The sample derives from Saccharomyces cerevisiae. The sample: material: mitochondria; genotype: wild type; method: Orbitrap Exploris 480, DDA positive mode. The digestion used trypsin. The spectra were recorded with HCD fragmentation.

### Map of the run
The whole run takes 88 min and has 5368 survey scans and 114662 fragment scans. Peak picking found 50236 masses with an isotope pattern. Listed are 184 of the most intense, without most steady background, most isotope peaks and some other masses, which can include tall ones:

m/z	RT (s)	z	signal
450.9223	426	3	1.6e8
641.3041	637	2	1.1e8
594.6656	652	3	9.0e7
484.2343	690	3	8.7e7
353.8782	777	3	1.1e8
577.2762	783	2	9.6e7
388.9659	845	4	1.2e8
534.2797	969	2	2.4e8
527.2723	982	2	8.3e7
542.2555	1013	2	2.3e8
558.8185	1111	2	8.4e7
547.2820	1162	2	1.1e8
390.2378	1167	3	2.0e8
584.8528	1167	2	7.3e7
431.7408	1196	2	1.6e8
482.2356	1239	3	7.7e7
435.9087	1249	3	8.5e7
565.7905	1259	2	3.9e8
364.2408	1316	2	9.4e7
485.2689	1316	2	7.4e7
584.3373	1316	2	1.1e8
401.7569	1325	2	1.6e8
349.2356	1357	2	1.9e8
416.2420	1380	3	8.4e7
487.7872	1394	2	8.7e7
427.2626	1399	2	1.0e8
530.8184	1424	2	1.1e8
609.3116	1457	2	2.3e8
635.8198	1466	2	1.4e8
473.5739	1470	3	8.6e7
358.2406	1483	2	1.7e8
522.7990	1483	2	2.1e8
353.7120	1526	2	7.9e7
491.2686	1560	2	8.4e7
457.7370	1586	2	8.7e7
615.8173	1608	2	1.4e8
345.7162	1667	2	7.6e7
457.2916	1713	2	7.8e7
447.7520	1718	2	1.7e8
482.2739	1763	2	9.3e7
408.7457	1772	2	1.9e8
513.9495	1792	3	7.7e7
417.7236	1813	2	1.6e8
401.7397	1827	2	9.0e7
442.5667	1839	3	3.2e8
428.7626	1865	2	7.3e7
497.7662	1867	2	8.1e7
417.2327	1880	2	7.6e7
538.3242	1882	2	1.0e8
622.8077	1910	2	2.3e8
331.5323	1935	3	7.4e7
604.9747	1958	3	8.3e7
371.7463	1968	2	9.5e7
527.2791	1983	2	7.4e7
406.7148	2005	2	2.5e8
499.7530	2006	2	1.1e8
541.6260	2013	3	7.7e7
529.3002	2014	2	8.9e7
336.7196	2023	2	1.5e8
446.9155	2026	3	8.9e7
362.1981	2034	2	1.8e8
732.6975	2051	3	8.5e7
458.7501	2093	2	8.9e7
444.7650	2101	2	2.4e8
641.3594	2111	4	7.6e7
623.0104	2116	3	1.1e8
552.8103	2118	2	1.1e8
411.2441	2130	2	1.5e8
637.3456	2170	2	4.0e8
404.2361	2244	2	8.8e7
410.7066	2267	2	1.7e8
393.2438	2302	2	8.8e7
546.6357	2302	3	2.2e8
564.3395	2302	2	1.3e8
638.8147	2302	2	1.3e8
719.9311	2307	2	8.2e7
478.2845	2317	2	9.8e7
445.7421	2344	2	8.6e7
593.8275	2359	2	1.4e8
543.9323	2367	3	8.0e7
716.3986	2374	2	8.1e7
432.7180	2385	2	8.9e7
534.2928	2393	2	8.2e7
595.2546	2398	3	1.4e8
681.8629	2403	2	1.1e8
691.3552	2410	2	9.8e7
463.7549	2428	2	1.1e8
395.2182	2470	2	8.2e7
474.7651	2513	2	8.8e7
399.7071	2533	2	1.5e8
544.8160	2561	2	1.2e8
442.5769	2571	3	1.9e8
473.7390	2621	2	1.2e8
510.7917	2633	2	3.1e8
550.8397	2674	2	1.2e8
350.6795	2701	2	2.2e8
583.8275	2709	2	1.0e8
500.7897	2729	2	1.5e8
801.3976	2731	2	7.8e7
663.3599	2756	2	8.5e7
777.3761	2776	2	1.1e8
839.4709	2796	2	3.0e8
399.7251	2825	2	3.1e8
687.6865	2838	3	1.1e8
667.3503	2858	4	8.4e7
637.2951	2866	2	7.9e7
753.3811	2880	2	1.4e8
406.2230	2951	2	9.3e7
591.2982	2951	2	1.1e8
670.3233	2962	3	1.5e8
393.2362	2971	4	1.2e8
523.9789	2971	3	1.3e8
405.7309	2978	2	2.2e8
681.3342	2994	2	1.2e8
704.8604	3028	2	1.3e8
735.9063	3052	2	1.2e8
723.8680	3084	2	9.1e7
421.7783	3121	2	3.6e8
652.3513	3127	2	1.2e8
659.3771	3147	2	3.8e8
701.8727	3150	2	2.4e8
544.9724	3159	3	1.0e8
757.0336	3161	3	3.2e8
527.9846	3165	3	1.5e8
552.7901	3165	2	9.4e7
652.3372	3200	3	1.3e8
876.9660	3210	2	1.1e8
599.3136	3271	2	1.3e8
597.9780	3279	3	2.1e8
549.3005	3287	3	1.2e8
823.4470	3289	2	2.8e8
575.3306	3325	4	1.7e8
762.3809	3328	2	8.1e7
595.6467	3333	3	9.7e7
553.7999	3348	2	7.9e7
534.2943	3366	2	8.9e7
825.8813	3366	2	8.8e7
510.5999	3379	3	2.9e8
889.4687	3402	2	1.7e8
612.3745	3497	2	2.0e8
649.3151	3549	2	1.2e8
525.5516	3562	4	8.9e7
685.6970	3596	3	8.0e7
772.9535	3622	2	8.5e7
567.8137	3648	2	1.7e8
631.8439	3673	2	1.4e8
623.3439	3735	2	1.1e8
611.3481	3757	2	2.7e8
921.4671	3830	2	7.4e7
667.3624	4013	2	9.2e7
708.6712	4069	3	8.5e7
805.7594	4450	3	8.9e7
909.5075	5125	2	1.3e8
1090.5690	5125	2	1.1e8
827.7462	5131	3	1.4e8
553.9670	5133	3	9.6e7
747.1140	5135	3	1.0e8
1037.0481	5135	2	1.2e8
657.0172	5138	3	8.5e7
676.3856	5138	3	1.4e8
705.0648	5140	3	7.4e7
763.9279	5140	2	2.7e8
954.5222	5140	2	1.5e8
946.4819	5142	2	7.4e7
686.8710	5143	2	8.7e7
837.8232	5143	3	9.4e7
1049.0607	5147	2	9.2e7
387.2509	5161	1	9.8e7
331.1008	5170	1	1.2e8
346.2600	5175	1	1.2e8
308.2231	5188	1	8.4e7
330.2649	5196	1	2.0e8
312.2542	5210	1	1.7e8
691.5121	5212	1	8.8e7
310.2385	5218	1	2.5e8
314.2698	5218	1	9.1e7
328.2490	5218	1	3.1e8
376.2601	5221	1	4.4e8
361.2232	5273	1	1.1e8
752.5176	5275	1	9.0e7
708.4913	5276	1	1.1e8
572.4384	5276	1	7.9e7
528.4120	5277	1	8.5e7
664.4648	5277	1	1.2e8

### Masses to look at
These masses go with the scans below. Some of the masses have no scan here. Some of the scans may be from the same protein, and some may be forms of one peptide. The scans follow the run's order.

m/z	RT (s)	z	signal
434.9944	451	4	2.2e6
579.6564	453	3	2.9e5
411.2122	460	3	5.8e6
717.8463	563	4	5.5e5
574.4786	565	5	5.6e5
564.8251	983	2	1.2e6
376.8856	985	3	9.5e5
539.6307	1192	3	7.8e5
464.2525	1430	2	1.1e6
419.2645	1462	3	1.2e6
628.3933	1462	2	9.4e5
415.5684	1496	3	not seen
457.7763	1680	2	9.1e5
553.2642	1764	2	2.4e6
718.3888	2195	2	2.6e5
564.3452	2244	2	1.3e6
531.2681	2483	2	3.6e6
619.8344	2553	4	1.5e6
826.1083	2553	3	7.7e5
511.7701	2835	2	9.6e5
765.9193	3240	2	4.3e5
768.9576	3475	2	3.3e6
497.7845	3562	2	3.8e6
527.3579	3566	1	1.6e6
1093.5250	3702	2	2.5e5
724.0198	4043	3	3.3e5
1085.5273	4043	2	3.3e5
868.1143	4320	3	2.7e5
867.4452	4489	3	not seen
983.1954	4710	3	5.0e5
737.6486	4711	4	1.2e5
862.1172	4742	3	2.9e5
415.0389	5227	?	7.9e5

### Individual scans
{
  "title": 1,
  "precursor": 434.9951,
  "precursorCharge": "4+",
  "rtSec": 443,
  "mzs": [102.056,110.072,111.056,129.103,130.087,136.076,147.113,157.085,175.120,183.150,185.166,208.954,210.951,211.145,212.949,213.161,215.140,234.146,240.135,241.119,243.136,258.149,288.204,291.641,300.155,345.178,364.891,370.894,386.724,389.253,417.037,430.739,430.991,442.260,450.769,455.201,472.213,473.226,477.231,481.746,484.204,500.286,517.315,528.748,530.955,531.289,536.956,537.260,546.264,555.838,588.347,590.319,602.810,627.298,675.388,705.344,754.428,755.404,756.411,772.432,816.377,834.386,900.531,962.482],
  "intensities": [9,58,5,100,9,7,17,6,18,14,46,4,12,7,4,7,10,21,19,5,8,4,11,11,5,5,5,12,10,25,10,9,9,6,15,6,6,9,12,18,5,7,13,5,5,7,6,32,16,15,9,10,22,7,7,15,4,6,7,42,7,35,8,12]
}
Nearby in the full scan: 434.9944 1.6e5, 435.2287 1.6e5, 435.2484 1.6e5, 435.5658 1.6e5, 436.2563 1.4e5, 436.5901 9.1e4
What it could be: {"KEMTHPIKPSAQTLR": "99%"}
Source protein: Octanoyltransferase, mitochondrial (LIP2, Q06005)
Fragment assignments: {"immonium E": 102.056, "immonium H": 110.072, "y1": 175.120, "b2-H2O": 240.135, "b2-NH3": 241.119, "b2": 258.149, "y2": 288.204, "y10+++": 370.894, "y7++": 386.724, "y3": 389.253, "precursor-NH3++++": 430.739, "precursor-NH3++++ M+1": 430.991, "y8-NH3++": 442.260, "y8++": 450.769, "y4-NH3": 500.286, "y4": 517.315, "y14+++": 536.956, "y10++": 555.838, "y5": 588.347, "b5": 627.298, "y6": 675.388, "y7-H2O": 754.428, "y7-NH3": 755.404, "y7": 772.432, "y8": 900.531}

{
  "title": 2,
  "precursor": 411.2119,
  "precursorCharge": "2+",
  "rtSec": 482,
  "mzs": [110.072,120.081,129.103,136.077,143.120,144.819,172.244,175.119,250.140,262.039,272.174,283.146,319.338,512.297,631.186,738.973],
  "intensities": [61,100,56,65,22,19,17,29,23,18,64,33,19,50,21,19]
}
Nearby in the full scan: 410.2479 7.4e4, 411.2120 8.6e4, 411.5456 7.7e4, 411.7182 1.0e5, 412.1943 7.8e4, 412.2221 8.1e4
What it could be: {"KAGESSSR": "55%"}
Source protein: UBX domain-containing protein 7 (UBX7, P38349), if the peptide is right
Fragment assignments: {"y1": 175.119}

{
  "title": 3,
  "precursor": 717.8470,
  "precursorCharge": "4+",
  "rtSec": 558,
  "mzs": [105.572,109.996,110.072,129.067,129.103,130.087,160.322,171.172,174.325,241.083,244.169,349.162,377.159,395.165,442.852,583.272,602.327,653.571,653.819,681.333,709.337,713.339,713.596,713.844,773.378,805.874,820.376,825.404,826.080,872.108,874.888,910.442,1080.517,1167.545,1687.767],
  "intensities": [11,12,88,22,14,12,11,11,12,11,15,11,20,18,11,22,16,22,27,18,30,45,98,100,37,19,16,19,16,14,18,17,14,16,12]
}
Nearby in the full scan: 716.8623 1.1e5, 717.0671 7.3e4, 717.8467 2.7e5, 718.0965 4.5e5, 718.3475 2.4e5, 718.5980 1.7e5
What it could be: {"EQHLNKELEHENTVQEHEQNTGPK": "90%"}
Source protein: Translation initiation factor IF-2, mitochondrial (IFM1, P25038)
Fragment assignments: {"immonium H": 110.072, "y1-H2O": 129.103, "y1-NH3": 130.087, "b2-NH3": 241.083, "y2": 244.169, "b3-H2O": 377.159, "b3": 395.165, "y15+++": 583.272, "y22++++": 653.571, "y22++++ M+1": 653.819, "precursor-H2O++++": 713.339, "precursor-NH3++++": 713.596, "precursor-NH3++++ M+1": 713.844, "y7": 773.378, "y14++": 805.874, "y21+++": 825.404, "y8": 910.442, "y10": 1167.545}

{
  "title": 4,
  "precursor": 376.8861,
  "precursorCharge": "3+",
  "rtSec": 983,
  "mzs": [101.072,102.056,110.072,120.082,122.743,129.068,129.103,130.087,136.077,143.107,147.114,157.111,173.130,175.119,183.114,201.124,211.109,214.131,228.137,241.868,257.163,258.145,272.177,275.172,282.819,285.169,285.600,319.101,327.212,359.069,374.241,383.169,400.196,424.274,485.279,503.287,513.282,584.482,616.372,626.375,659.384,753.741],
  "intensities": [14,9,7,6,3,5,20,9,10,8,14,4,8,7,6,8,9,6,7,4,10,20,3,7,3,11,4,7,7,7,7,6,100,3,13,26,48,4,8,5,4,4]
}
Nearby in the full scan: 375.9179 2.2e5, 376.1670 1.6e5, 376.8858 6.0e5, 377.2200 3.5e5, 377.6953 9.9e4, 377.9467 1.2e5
What it could be: {"RQDLIEVQK": "99%"}
Source protein: Translation initiation factor IF-2, mitochondrial (IFM1, P25038)
Fragment assignments: {"immonium Q": 101.072, "immonium E": 102.056, "y1-H2O": 129.103, "y1-NH3": 130.087, "y1": 147.114, "internal VQ": 228.137, "y2-H2O": 257.163, "y2-NH3": 258.145, "y2": 275.172, "b2": 285.169, "y3": 374.241, "b3-NH3": 383.169, "b3": 400.196, "y4-H2O": 485.279, "y4": 503.287, "b4": 513.282, "y5": 616.372}

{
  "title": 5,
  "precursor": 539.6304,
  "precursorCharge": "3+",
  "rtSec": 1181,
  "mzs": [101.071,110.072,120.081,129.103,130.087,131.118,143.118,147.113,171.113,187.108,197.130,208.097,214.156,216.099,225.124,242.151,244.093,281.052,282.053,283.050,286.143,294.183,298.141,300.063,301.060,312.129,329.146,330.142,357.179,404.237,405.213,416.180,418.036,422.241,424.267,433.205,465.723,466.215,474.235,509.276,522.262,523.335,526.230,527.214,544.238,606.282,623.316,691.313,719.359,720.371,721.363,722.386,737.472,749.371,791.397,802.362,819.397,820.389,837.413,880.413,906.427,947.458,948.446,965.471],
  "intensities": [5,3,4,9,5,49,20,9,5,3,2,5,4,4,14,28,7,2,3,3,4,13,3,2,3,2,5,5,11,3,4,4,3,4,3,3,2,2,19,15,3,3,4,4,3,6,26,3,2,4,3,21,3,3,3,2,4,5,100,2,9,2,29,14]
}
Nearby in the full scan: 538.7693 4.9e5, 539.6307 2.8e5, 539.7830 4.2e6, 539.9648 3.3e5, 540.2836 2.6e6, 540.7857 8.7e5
What it could be: {"RAPVVTIMGHVDHGK": "90%"}
Source protein: Translation initiation factor IF-2, mitochondrial (IFM1, P25038)
Fragment assignments: {"immonium H": 110.072, "y1-H2O": 129.103, "y1-NH3": 130.087, "y1": 147.113, "y2-NH3": 187.108, "b4": 424.267, "b5": 523.335, "y14-NH3++": 722.386, "b7": 737.472, "y7": 749.371, "y8": 880.413}
Another precursor seems to contribute: LQDVNSQFK/2 at m/z 539.78, with b2 242.151, y2 294.183, b3 357.179, y3 422.241, y4 509.276, y5 623.316, y7 837.413, y8 965.471

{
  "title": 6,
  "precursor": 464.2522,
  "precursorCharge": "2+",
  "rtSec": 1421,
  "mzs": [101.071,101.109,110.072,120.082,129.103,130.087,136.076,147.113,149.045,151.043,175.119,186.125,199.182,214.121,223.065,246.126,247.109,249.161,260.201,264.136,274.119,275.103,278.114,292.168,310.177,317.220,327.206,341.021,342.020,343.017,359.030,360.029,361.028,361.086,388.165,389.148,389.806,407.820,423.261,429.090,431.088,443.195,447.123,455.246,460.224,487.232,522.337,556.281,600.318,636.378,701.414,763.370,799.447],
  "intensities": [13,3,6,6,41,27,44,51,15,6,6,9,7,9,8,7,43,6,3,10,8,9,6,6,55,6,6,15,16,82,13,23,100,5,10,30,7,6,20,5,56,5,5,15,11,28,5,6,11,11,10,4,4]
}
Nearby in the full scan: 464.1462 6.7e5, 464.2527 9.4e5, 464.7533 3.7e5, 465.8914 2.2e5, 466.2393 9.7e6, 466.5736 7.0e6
What it could be: {"QYNVIYK": "99%"}
Source protein: Translation initiation factor IF-2, mitochondrial (IFM1, P25038)
Fragment assignments: {"a1": 101.071, "immonium K": 101.109, "y1-H2O": 129.103, "y1-NH3": 130.087, "immonium Y": 136.076, "y1": 147.113, "a2": 264.136, "b2-H2O": 274.119, "b2-NH3": 275.103, "y2-H2O": 292.168, "y2": 310.177, "internal NVI": 327.206, "b3-H2O": 388.165, "b3-NH3": 389.148, "y3": 423.261, "precursor-H2O++": 455.246, "b4-H2O": 487.232, "y4": 522.337, "b5-H2O": 600.318, "y5": 636.378, "b6-H2O": 763.370, "y6": 799.447}

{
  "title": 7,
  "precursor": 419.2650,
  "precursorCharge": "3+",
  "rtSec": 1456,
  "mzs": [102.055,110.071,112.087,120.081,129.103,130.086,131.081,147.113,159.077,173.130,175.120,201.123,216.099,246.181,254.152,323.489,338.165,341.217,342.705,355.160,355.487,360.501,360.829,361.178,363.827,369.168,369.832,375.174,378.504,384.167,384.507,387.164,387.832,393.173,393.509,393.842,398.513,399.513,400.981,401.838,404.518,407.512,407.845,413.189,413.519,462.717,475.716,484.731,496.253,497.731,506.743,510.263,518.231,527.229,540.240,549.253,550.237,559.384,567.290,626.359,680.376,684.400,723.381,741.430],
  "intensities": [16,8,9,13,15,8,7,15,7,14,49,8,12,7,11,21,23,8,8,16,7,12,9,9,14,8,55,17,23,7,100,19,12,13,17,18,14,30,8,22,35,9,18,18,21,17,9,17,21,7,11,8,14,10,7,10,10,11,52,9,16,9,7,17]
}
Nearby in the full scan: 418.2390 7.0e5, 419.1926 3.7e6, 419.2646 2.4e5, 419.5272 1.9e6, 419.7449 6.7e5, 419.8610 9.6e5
What it could be: {"KQVGNVATVLVK": "90%"}
Source protein: Translation initiation factor IF-2, mitochondrial (IFM1, P25038)
Fragment assignments: {"b2-H2O++": 120.081, "y1-H2O": 129.103, "y1-NH3": 130.086, "y1": 147.113, "y2": 246.181, "b5-NH3": 510.263, "y5": 559.384, "b6": 626.359, "b7-NH3": 680.376}

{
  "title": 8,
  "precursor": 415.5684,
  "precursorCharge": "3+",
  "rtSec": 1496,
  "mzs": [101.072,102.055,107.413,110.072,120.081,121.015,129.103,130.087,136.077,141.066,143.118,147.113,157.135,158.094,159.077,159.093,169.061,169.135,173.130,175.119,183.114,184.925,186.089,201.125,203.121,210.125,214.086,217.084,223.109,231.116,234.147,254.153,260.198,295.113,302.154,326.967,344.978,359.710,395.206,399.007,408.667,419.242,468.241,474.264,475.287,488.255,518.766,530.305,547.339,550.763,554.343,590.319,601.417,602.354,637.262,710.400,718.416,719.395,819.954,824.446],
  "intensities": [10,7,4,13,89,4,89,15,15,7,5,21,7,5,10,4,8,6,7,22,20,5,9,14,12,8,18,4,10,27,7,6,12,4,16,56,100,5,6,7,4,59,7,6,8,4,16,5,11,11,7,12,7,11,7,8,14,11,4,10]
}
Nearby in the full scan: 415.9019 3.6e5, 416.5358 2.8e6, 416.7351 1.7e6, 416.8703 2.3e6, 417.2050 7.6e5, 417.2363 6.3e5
What it could be: {"ANLDIKDIQSK": "90%"}
Source protein: Octanoyltransferase, mitochondrial (LIP2, Q06005)
Fragment assignments: {"immonium Q": 101.072, "y1-H2O": 129.103, "y1-NH3": 130.087, "y1": 147.113, "a2": 158.094, "b2-NH3": 169.061, "b2": 186.089, "y2": 234.147, "y6++": 359.710, "y4": 475.287, "y9++": 530.305, "y5": 590.319, "y6": 718.416}

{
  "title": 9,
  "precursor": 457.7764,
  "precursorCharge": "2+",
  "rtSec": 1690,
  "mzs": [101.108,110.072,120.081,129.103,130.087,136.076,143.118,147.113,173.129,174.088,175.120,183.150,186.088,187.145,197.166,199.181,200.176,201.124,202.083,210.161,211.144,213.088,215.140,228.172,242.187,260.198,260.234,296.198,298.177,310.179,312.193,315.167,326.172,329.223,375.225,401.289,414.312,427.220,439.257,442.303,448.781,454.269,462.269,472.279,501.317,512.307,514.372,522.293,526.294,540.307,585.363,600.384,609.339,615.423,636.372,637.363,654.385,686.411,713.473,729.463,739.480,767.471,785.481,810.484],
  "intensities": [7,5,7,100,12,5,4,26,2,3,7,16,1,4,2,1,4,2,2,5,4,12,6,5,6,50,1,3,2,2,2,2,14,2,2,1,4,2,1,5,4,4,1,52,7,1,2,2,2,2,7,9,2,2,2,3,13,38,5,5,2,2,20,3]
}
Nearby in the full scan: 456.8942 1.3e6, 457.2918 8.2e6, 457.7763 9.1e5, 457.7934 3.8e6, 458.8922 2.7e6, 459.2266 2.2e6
What it could be: {"NSLVQVVR": "90%"}
Source protein: Translation initiation factor IF-2, mitochondrial (IFM1, P25038)
Fragment assignments: {"a2": 174.088, "y1": 175.120, "b2": 202.083, "b3": 315.167, "y4": 501.317, "y5": 600.384, "y6": 713.473}

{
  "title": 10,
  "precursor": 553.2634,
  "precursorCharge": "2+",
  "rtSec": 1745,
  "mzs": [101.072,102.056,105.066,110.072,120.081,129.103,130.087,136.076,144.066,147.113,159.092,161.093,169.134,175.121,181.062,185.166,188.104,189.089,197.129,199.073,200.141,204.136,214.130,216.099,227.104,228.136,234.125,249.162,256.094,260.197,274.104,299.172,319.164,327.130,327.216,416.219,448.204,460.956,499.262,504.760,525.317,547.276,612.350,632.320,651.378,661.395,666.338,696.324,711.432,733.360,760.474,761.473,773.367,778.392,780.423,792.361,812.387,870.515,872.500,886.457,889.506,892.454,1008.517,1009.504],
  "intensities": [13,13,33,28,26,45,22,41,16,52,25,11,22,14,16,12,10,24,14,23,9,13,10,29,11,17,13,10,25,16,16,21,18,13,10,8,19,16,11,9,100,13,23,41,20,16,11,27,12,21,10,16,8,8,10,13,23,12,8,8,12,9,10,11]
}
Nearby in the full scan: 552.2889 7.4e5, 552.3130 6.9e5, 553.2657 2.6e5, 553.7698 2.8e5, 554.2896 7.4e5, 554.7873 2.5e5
What it could be: {"DTGVWVEN[+0.9840]GK": "99%"}
Source protein: Octanoyltransferase, mitochondrial (LIP2, Q06005)
Fragment assignments: {"immonium E": 102.056, "y1-H2O": 129.103, "y1-NH3": 130.087, "y1": 147.113, "immonium W": 159.092, "a2": 189.089, "b2-H2O": 199.073, "y2": 204.136, "b3-H2O": 256.094, "b3": 274.104, "y3": 319.164, "y4": 448.204, "y5": 547.276, "y6": 733.360}

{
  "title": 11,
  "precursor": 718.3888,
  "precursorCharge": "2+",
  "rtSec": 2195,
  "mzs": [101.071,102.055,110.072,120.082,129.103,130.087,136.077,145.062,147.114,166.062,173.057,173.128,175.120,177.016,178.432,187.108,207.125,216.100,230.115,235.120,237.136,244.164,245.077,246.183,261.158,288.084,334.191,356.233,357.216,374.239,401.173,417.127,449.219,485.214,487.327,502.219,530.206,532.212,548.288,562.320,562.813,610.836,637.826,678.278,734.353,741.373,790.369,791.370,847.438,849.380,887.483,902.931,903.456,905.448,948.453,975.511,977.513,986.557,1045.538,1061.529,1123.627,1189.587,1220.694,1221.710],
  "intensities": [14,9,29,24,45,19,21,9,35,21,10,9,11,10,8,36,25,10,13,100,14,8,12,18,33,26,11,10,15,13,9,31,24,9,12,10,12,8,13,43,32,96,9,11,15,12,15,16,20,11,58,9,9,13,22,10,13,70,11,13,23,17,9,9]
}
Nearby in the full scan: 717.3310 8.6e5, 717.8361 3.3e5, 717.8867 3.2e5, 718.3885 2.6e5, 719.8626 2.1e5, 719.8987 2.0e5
What it could be: {"DVPHVGDEVIQVK selected as M+1": "99%"}
Source protein: Translation initiation factor IF-2, mitochondrial (IFM1, P25038)
Fragment assignments: {"immonium Q": 101.071, "immonium E": 102.055, "immonium H": 110.072, "y1-H2O": 129.103, "y1-NH3": 130.087, "internal GD-CO": 145.062, "y1": 147.114, "internal GD": 173.057, "a2": 187.108, "internal PH-CO": 207.125, "internal PH": 235.120, "internal HV": 237.136, "internal DE": 245.077, "y2": 246.183, "internal VPH": 334.191, "y3-H2O": 356.233, "y3-NH3": 357.216, "y3": 374.239, "internal VGDE": 401.173, "b4": 449.219, "y4": 487.327, "b5": 548.288, "y10++": 562.320, "y11++": 610.836, "b8": 849.380, "y8": 887.483, "b9": 948.453, "y9": 986.557, "b10": 1061.529, "y10": 1123.627, "b11": 1189.587, "y11": 1220.694}

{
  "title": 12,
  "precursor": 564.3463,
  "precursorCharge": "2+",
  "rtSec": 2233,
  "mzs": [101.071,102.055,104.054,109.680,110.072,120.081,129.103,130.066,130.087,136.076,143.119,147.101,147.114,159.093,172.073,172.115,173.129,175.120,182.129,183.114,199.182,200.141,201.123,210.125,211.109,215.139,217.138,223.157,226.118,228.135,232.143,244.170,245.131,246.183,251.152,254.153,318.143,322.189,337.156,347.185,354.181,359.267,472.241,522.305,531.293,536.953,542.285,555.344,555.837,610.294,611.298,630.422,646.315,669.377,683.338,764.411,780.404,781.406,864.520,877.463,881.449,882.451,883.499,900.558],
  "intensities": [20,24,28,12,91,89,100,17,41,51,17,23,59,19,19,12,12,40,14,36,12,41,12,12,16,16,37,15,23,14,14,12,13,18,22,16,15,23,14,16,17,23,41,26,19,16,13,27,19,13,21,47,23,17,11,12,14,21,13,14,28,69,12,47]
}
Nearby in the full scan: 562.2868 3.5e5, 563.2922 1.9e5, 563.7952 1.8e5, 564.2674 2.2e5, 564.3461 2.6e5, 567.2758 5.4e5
What it could be: {"QVGNVATVLVK": "99%"}
Source protein: Translation initiation factor IF-2, mitochondrial (IFM1, P25038)
Fragment assignments: {"a1": 101.071, "y1-H2O": 129.103, "y1-NH3": 130.087, "y1": 147.114, "a2": 200.141, "b2-H2O": 210.125, "b2-NH3": 211.109, "b2": 228.135, "y2": 246.183, "y3": 359.267, "precursor-H2O++": 555.344, "precursor-NH3++": 555.837, "y6": 630.422, "y9": 900.558}

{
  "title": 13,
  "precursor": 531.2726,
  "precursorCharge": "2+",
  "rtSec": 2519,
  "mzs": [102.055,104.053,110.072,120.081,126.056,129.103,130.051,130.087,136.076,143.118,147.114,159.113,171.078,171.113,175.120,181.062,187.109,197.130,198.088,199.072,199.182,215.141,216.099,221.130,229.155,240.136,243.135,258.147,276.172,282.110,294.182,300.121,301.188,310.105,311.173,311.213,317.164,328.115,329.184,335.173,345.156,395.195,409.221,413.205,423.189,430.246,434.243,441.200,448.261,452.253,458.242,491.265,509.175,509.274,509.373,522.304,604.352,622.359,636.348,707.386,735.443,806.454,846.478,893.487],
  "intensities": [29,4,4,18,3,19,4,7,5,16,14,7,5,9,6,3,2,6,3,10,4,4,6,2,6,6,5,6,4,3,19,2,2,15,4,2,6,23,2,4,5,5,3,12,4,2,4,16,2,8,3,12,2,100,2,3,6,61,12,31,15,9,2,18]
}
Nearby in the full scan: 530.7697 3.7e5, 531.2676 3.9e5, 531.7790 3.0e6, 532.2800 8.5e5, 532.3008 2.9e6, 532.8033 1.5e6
What it could be: no reliable match

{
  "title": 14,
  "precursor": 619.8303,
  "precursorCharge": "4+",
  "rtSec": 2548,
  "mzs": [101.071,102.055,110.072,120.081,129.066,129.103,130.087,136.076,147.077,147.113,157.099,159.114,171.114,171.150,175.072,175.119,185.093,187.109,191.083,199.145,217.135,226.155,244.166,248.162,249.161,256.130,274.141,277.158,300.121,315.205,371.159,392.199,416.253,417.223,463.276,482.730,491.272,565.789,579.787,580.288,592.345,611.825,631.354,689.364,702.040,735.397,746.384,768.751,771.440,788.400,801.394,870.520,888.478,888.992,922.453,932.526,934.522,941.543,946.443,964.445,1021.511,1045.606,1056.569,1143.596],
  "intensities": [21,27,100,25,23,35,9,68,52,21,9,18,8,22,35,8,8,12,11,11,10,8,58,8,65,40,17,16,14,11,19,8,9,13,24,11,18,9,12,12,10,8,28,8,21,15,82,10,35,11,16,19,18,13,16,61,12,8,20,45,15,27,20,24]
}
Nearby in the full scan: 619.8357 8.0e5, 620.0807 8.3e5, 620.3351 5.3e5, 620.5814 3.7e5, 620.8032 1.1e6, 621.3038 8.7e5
What it could be: {"SSVVAQEHGGITQHIGAFQITAPK": "90%"}
Source protein: Translation initiation factor IF-2, mitochondrial (IFM1, P25038)
Fragment assignments: {"immonium Q": 101.071, "immonium E": 102.055, "immonium H": 110.072, "immonium F": 120.081, "y1-H2O": 129.103, "y1-NH3": 130.087, "a2": 147.077, "y1": 147.113, "b2": 175.072, "y2-H2O": 226.155, "y2": 244.166, "b3-H2O": 256.130, "b3": 274.141, "y3": 315.205, "y4": 416.253, "y20+++": 702.040, "y17++": 888.478, "y9": 932.526, "y10": 1045.606}

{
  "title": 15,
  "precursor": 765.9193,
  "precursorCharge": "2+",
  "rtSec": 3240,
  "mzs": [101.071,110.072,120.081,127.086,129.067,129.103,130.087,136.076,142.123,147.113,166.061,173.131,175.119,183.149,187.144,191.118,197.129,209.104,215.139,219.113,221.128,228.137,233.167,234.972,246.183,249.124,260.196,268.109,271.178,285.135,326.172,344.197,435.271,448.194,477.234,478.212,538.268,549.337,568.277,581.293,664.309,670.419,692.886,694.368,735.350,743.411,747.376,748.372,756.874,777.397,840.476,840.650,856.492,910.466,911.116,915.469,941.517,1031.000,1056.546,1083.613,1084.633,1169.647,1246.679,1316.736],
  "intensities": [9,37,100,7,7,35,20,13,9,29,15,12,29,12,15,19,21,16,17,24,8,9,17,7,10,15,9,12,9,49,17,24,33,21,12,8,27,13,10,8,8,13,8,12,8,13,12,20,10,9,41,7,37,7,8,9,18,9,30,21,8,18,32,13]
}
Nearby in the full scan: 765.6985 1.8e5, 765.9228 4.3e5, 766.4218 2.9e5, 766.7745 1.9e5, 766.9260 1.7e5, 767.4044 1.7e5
What it could be: {"ITFLDTPGHAAFLK": "90%"}
Source protein: Translation initiation factor IF-2, mitochondrial (IFM1, P25038)
Fragment assignments: {"immonium H": 110.072, "immonium F": 120.081, "y1-H2O": 129.103, "y1-NH3": 130.087, "y1": 147.113, "a2": 187.144, "b2-H2O": 197.129, "b2": 215.139, "y2": 260.196, "b3-H2O": 344.197, "internal TFLD": 477.234, "y5": 549.337, "y7": 743.411, "y8": 840.476, "y9": 941.517, "y10": 1056.546, "y11": 1169.647}

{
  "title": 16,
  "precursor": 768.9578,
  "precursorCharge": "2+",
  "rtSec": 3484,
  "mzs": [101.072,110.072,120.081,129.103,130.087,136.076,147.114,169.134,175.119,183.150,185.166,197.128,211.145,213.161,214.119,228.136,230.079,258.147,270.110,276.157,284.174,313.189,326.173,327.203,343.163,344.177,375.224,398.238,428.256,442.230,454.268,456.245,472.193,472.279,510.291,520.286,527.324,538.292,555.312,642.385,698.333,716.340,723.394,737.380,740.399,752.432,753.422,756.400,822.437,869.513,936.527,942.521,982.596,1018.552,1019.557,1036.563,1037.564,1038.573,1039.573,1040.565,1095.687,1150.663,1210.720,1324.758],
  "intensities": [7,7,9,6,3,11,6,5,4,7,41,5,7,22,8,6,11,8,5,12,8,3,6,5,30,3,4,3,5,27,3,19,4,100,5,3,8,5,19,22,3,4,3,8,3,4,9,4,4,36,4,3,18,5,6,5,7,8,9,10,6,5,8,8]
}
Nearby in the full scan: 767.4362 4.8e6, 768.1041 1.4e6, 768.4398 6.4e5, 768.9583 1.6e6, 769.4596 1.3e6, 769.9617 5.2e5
What it could be: {"VINDLIVQGIPVEK": "99%"}
Source protein: Translation initiation factor IF-2, mitochondrial (IFM1, P25038)
Fragment assignments: {"immonium Q": 101.072, "y1-H2O": 129.103, "y1-NH3": 130.087, "y1": 147.114, "internal PV-CO": 169.134, "internal IP-CO": 183.150, "a2": 185.166, "internal PV": 197.128, "internal IP": 211.145, "b2": 213.161, "internal IN": 228.136, "internal ND": 230.079, "y2-H2O": 258.147, "y2": 276.157, "internal PVE": 326.173, "b3": 327.203, "internal IND": 343.163, "y3": 375.224, "internal IVQG": 398.238, "b4": 442.230, "y4-H2O": 454.268, "internal INDL": 456.245, "y4": 472.279, "a5": 527.324, "b5-NH3": 538.292, "b5": 555.312, "y6": 642.385, "y7-H2O": 752.432, "y7-NH3": 753.422, "y8": 869.513, "y9": 982.596, "y10": 1095.687, "y11": 1210.720, "y12": 1324.758}

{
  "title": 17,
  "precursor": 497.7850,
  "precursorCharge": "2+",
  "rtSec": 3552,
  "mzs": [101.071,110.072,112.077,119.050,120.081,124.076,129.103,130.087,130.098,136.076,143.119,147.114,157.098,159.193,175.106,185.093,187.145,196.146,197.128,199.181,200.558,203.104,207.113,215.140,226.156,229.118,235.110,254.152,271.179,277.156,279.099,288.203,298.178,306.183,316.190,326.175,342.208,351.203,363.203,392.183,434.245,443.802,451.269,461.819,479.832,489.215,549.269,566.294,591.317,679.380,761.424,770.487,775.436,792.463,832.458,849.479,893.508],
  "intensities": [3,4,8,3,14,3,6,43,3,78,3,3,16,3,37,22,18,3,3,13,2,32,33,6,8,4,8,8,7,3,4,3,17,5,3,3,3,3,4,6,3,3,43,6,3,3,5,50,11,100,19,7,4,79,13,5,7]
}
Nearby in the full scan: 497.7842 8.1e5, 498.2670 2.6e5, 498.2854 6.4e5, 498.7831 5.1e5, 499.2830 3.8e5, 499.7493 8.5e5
What it could be: {"TTIIDYLR": "99%"}
Source protein: Translation initiation factor IF-2, mitochondrial (IFM1, P25038)
Fragment assignments: {"immonium Y": 136.076, "a2": 175.106, "b2-H2O": 185.093, "internal TI-CO": 187.145, "internal TI-H2O": 197.128, "b2": 203.104, "internal TI": 215.140, "internal ID": 229.118, "y2-NH3": 271.179, "internal YL": 277.156, "internal DY": 279.099, "y2": 288.203, "b3-H2O": 298.178, "b3": 316.190, "internal IDY": 392.183, "y3-NH3": 434.245, "y3": 451.269, "y4-NH3": 549.269, "y4": 566.294, "y5": 679.380, "y6-NH3": 775.436, "y6": 792.463, "y7": 893.508}

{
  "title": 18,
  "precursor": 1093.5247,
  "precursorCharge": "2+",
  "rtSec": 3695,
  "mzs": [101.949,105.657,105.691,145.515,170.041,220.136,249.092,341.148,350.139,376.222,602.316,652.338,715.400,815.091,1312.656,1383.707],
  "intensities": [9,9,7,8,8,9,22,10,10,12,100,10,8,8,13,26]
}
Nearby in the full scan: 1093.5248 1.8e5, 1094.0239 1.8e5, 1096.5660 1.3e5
What it could be: {"TM[+15.9949]TPDQIAAYESFIPETQK": "90%"}
Source protein: Octanoyltransferase, mitochondrial (LIP2, Q06005)
Fragment assignments: {"b2": 249.092, "internal PDQ": 341.148, "b3": 350.139, "y3": 376.222, "y5": 602.316, "y6": 715.400, "y11": 1312.656}

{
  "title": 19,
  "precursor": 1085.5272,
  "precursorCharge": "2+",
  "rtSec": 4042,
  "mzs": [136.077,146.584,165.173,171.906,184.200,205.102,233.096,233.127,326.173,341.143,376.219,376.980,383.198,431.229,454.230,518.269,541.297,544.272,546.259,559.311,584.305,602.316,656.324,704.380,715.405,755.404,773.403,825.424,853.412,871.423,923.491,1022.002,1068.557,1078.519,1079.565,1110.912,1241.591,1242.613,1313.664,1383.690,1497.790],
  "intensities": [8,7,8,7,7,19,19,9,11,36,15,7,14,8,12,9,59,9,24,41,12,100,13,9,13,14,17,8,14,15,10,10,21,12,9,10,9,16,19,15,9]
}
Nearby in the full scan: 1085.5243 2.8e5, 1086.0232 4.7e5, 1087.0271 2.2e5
Compared with scan 18, the neutral mass is about 15.99 Da lighter. Shared peaks include that scan's y3, y5 and y6. Moved by the same mass: that scan's b2 to 233.096.
What it could be: {"TMTPDQIAAYESFIPETQK": "90%"}
Source protein: Octanoyltransferase, mitochondrial (LIP2, Q06005)
Fragment assignments: {"immonium Y": 136.077, "a2": 205.102, "b2": 233.096, "internal PDQ": 341.143, "y3": 376.219, "internal PDQI": 454.230, "y5-H2O": 584.305, "y5": 602.316, "y6": 715.405, "y10": 1241.591, "y12": 1383.690}

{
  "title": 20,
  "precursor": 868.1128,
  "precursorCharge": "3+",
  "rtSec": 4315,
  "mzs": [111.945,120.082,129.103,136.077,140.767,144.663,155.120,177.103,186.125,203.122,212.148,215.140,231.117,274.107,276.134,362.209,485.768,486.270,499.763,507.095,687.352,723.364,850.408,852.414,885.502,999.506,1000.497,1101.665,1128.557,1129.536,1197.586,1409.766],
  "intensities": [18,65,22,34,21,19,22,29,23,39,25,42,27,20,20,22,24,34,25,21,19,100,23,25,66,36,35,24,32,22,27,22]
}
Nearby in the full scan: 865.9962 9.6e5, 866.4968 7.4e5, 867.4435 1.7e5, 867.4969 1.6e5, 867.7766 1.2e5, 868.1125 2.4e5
What it could be: {"VMAM[+15.9949]KPN[+0.9840]PIILTFEFEPTYTGGK selected as M+1": "30%", "VMAM[+15.9949]KPNPIILTFEFEPTYTGGK selected as M+2": "25%"}
Source protein: Octanoyltransferase, mitochondrial (LIP2, Q06005), if the peptide is right
Fragment assignments (best match): {"immonium F": 120.082, "y1-H2O": 129.103, "immonium Y": 136.077, "y2-H2O": 186.125, "a2": 203.122, "b2": 231.117, "y4": 362.209, "y7": 723.364, "y8": 852.414, "b9": 999.506}

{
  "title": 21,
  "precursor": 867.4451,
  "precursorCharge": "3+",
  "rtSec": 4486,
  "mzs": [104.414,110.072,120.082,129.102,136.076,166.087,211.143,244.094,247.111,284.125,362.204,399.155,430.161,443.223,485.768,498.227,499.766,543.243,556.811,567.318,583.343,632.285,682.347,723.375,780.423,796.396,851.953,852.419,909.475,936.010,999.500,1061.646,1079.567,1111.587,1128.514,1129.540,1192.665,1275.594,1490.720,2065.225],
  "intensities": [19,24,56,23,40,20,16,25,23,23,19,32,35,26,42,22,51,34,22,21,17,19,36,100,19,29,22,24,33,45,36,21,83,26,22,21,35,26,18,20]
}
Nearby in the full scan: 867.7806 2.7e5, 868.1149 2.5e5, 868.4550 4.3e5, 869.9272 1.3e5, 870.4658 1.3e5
What it could be: {"VM[+15.9949]AMKPNPIILTFEFEPTYTGGK": "85%"}
Source protein: Octanoyltransferase, mitochondrial (LIP2, Q06005)
Fragment assignments: {"immonium F": 120.082, "y1-H2O": 129.102, "immonium Y": 136.076, "b2": 247.111, "y4": 362.204, "b8++": 443.223, "b9++": 499.766, "y7": 723.375, "y8": 852.419, "b10": 1111.587, "y10": 1128.514, "y11": 1275.594}

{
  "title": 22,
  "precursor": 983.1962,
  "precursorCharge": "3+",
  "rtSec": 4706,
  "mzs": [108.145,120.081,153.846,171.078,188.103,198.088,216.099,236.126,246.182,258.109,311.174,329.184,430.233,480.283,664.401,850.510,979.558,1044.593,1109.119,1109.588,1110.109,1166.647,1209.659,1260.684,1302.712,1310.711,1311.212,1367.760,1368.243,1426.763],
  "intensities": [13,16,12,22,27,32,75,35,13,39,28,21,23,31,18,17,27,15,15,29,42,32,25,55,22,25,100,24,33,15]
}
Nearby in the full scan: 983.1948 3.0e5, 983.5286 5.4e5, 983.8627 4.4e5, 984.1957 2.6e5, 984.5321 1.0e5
What it could be: {"NTLTTSIMEQRPDAVVNVQSVAISFVK": "90%"}
Source protein: Octanoyltransferase, mitochondrial (LIP2, Q06005)
Fragment assignments: {"immonium F": 120.081, "a2": 188.103, "b2-H2O": 198.088, "b2": 216.099, "y2": 246.182, "b3-H2O": 311.174, "b3": 329.184, "b4": 430.233, "y4": 480.283, "y6": 664.401, "y8": 850.510}

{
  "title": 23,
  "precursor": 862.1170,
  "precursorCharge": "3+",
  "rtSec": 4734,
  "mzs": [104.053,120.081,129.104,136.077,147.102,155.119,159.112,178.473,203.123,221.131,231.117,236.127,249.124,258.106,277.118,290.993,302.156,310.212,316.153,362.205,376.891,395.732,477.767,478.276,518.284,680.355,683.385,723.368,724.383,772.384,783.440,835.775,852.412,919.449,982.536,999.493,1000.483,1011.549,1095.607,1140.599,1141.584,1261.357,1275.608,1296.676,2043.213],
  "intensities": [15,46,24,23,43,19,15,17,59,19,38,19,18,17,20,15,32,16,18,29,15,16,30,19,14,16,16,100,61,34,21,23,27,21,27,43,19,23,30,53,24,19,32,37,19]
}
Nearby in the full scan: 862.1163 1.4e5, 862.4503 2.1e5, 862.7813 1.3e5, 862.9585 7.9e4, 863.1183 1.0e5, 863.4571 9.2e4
Against scan 21, this peptide measures about 15.98 Da lighter. The peaks in common include scan 21's y4, y7, y8 and y11. Moved by the same mass: scan 21's b10 to 1095.607.
What it could be: {"VMAMKPNPIILTFEFEPTYTGGK": "90%"}
Source protein: Octanoyltransferase, mitochondrial (LIP2, Q06005)
Fragment assignments: {"immonium M": 104.053, "immonium F": 120.081, "y1-H2O": 129.104, "immonium Y": 136.077, "a2": 203.123, "internal TF-CO": 221.131, "b2": 231.117, "internal TF": 249.124, "internal FE": 277.118, "b3": 302.156, "y4": 362.205, "y7": 723.368, "b7": 772.384, "y8": 852.412, "b9": 982.536, "y9": 999.493, "b10": 1095.607, "y11": 1275.608}

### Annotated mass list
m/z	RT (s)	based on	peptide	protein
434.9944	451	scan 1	KEMTHPIKPSAQTLR	LIP2
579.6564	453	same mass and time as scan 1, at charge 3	KEMTHPIKPSAQTLR	LIP2
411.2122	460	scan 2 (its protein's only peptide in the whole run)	KAGESSSR (uncertain)	UBX7, if the peptide is right (rests on one peptide)
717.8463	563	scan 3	EQHLNKELEHENTVQEHEQNTGPK	IFM1
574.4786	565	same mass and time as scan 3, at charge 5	EQHLNKELEHENTVQEHEQNTGPK	IFM1
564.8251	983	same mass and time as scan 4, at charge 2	RQDLIEVQK	IFM1
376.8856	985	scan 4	RQDLIEVQK	IFM1
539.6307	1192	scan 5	RAPVVTIMGHVDHGK	IFM1
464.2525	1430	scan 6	QYNVIYK	IFM1
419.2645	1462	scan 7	KQVGNVATVLVK	IFM1
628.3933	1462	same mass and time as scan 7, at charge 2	KQVGNVATVLVK	IFM1
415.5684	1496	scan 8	ANLDIKDIQSK	LIP2
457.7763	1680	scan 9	NSLVQVVR	IFM1
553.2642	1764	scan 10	DTGVWVEN[+0.9840]GK	LIP2
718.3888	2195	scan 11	DVPHVGDEVIQVK selected as M+1	IFM1
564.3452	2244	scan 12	QVGNVATVLVK	IFM1
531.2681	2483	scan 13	unknown	-
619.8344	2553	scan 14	SSVVAQEHGGITQHIGAFQITAPK	IFM1
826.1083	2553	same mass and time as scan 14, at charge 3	SSVVAQEHGGITQHIGAFQITAPK	IFM1
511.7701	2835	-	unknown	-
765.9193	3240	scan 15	ITFLDTPGHAAFLK	IFM1
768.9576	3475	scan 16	VINDLIVQGIPVEK	IFM1
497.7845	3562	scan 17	TTIIDYLR	IFM1
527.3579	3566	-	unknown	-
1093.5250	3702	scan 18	TM[+15.9949]TPDQIAAYESFIPETQK	LIP2
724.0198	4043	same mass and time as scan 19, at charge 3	TMTPDQIAAYESFIPETQK	LIP2
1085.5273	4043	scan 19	TMTPDQIAAYESFIPETQK	LIP2
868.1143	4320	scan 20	VMAM[+15.9949]KPN[+0.9840]PIILTFEFEPTYTGGK selected as M+1 (only a guess)	LIP2, if the peptide is right
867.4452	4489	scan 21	VM[+15.9949]AMKPNPIILTFEFEPTYTGGK	LIP2
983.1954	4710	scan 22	NTLTTSIMEQRPDAVVNVQSVAISFVK	LIP2
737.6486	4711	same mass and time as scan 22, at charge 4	NTLTTSIMEQRPDAVVNVQSVAISFVK	LIP2
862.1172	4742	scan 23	VMAMKPNPIILTFEFEPTYTGGK	LIP2
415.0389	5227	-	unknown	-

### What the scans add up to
- Scans 1, 8, 10, 18, 19, 21, 22 and 23: 6 peptides of Octanoyltransferase, mitochondrial (LIP2, Q06005). These scans cover residues 29-43, 66-76, 105-127, 132-150, 227-236 and 276-302 of its 328 residues. Scan 20 may belong here too.
- Scans 3, 4, 5, 6, 7, 9, 11, 12, 14, 15, 16 and 17: 12 peptides of Translation initiation factor IF-2, mitochondrial (IFM1, P25038). These scans cover residues 144-166, 168-191, 196-209, 272-285, 340-351, 397-409, 421-429, 446-469, 548-554 and 609-616 of its 676 residues.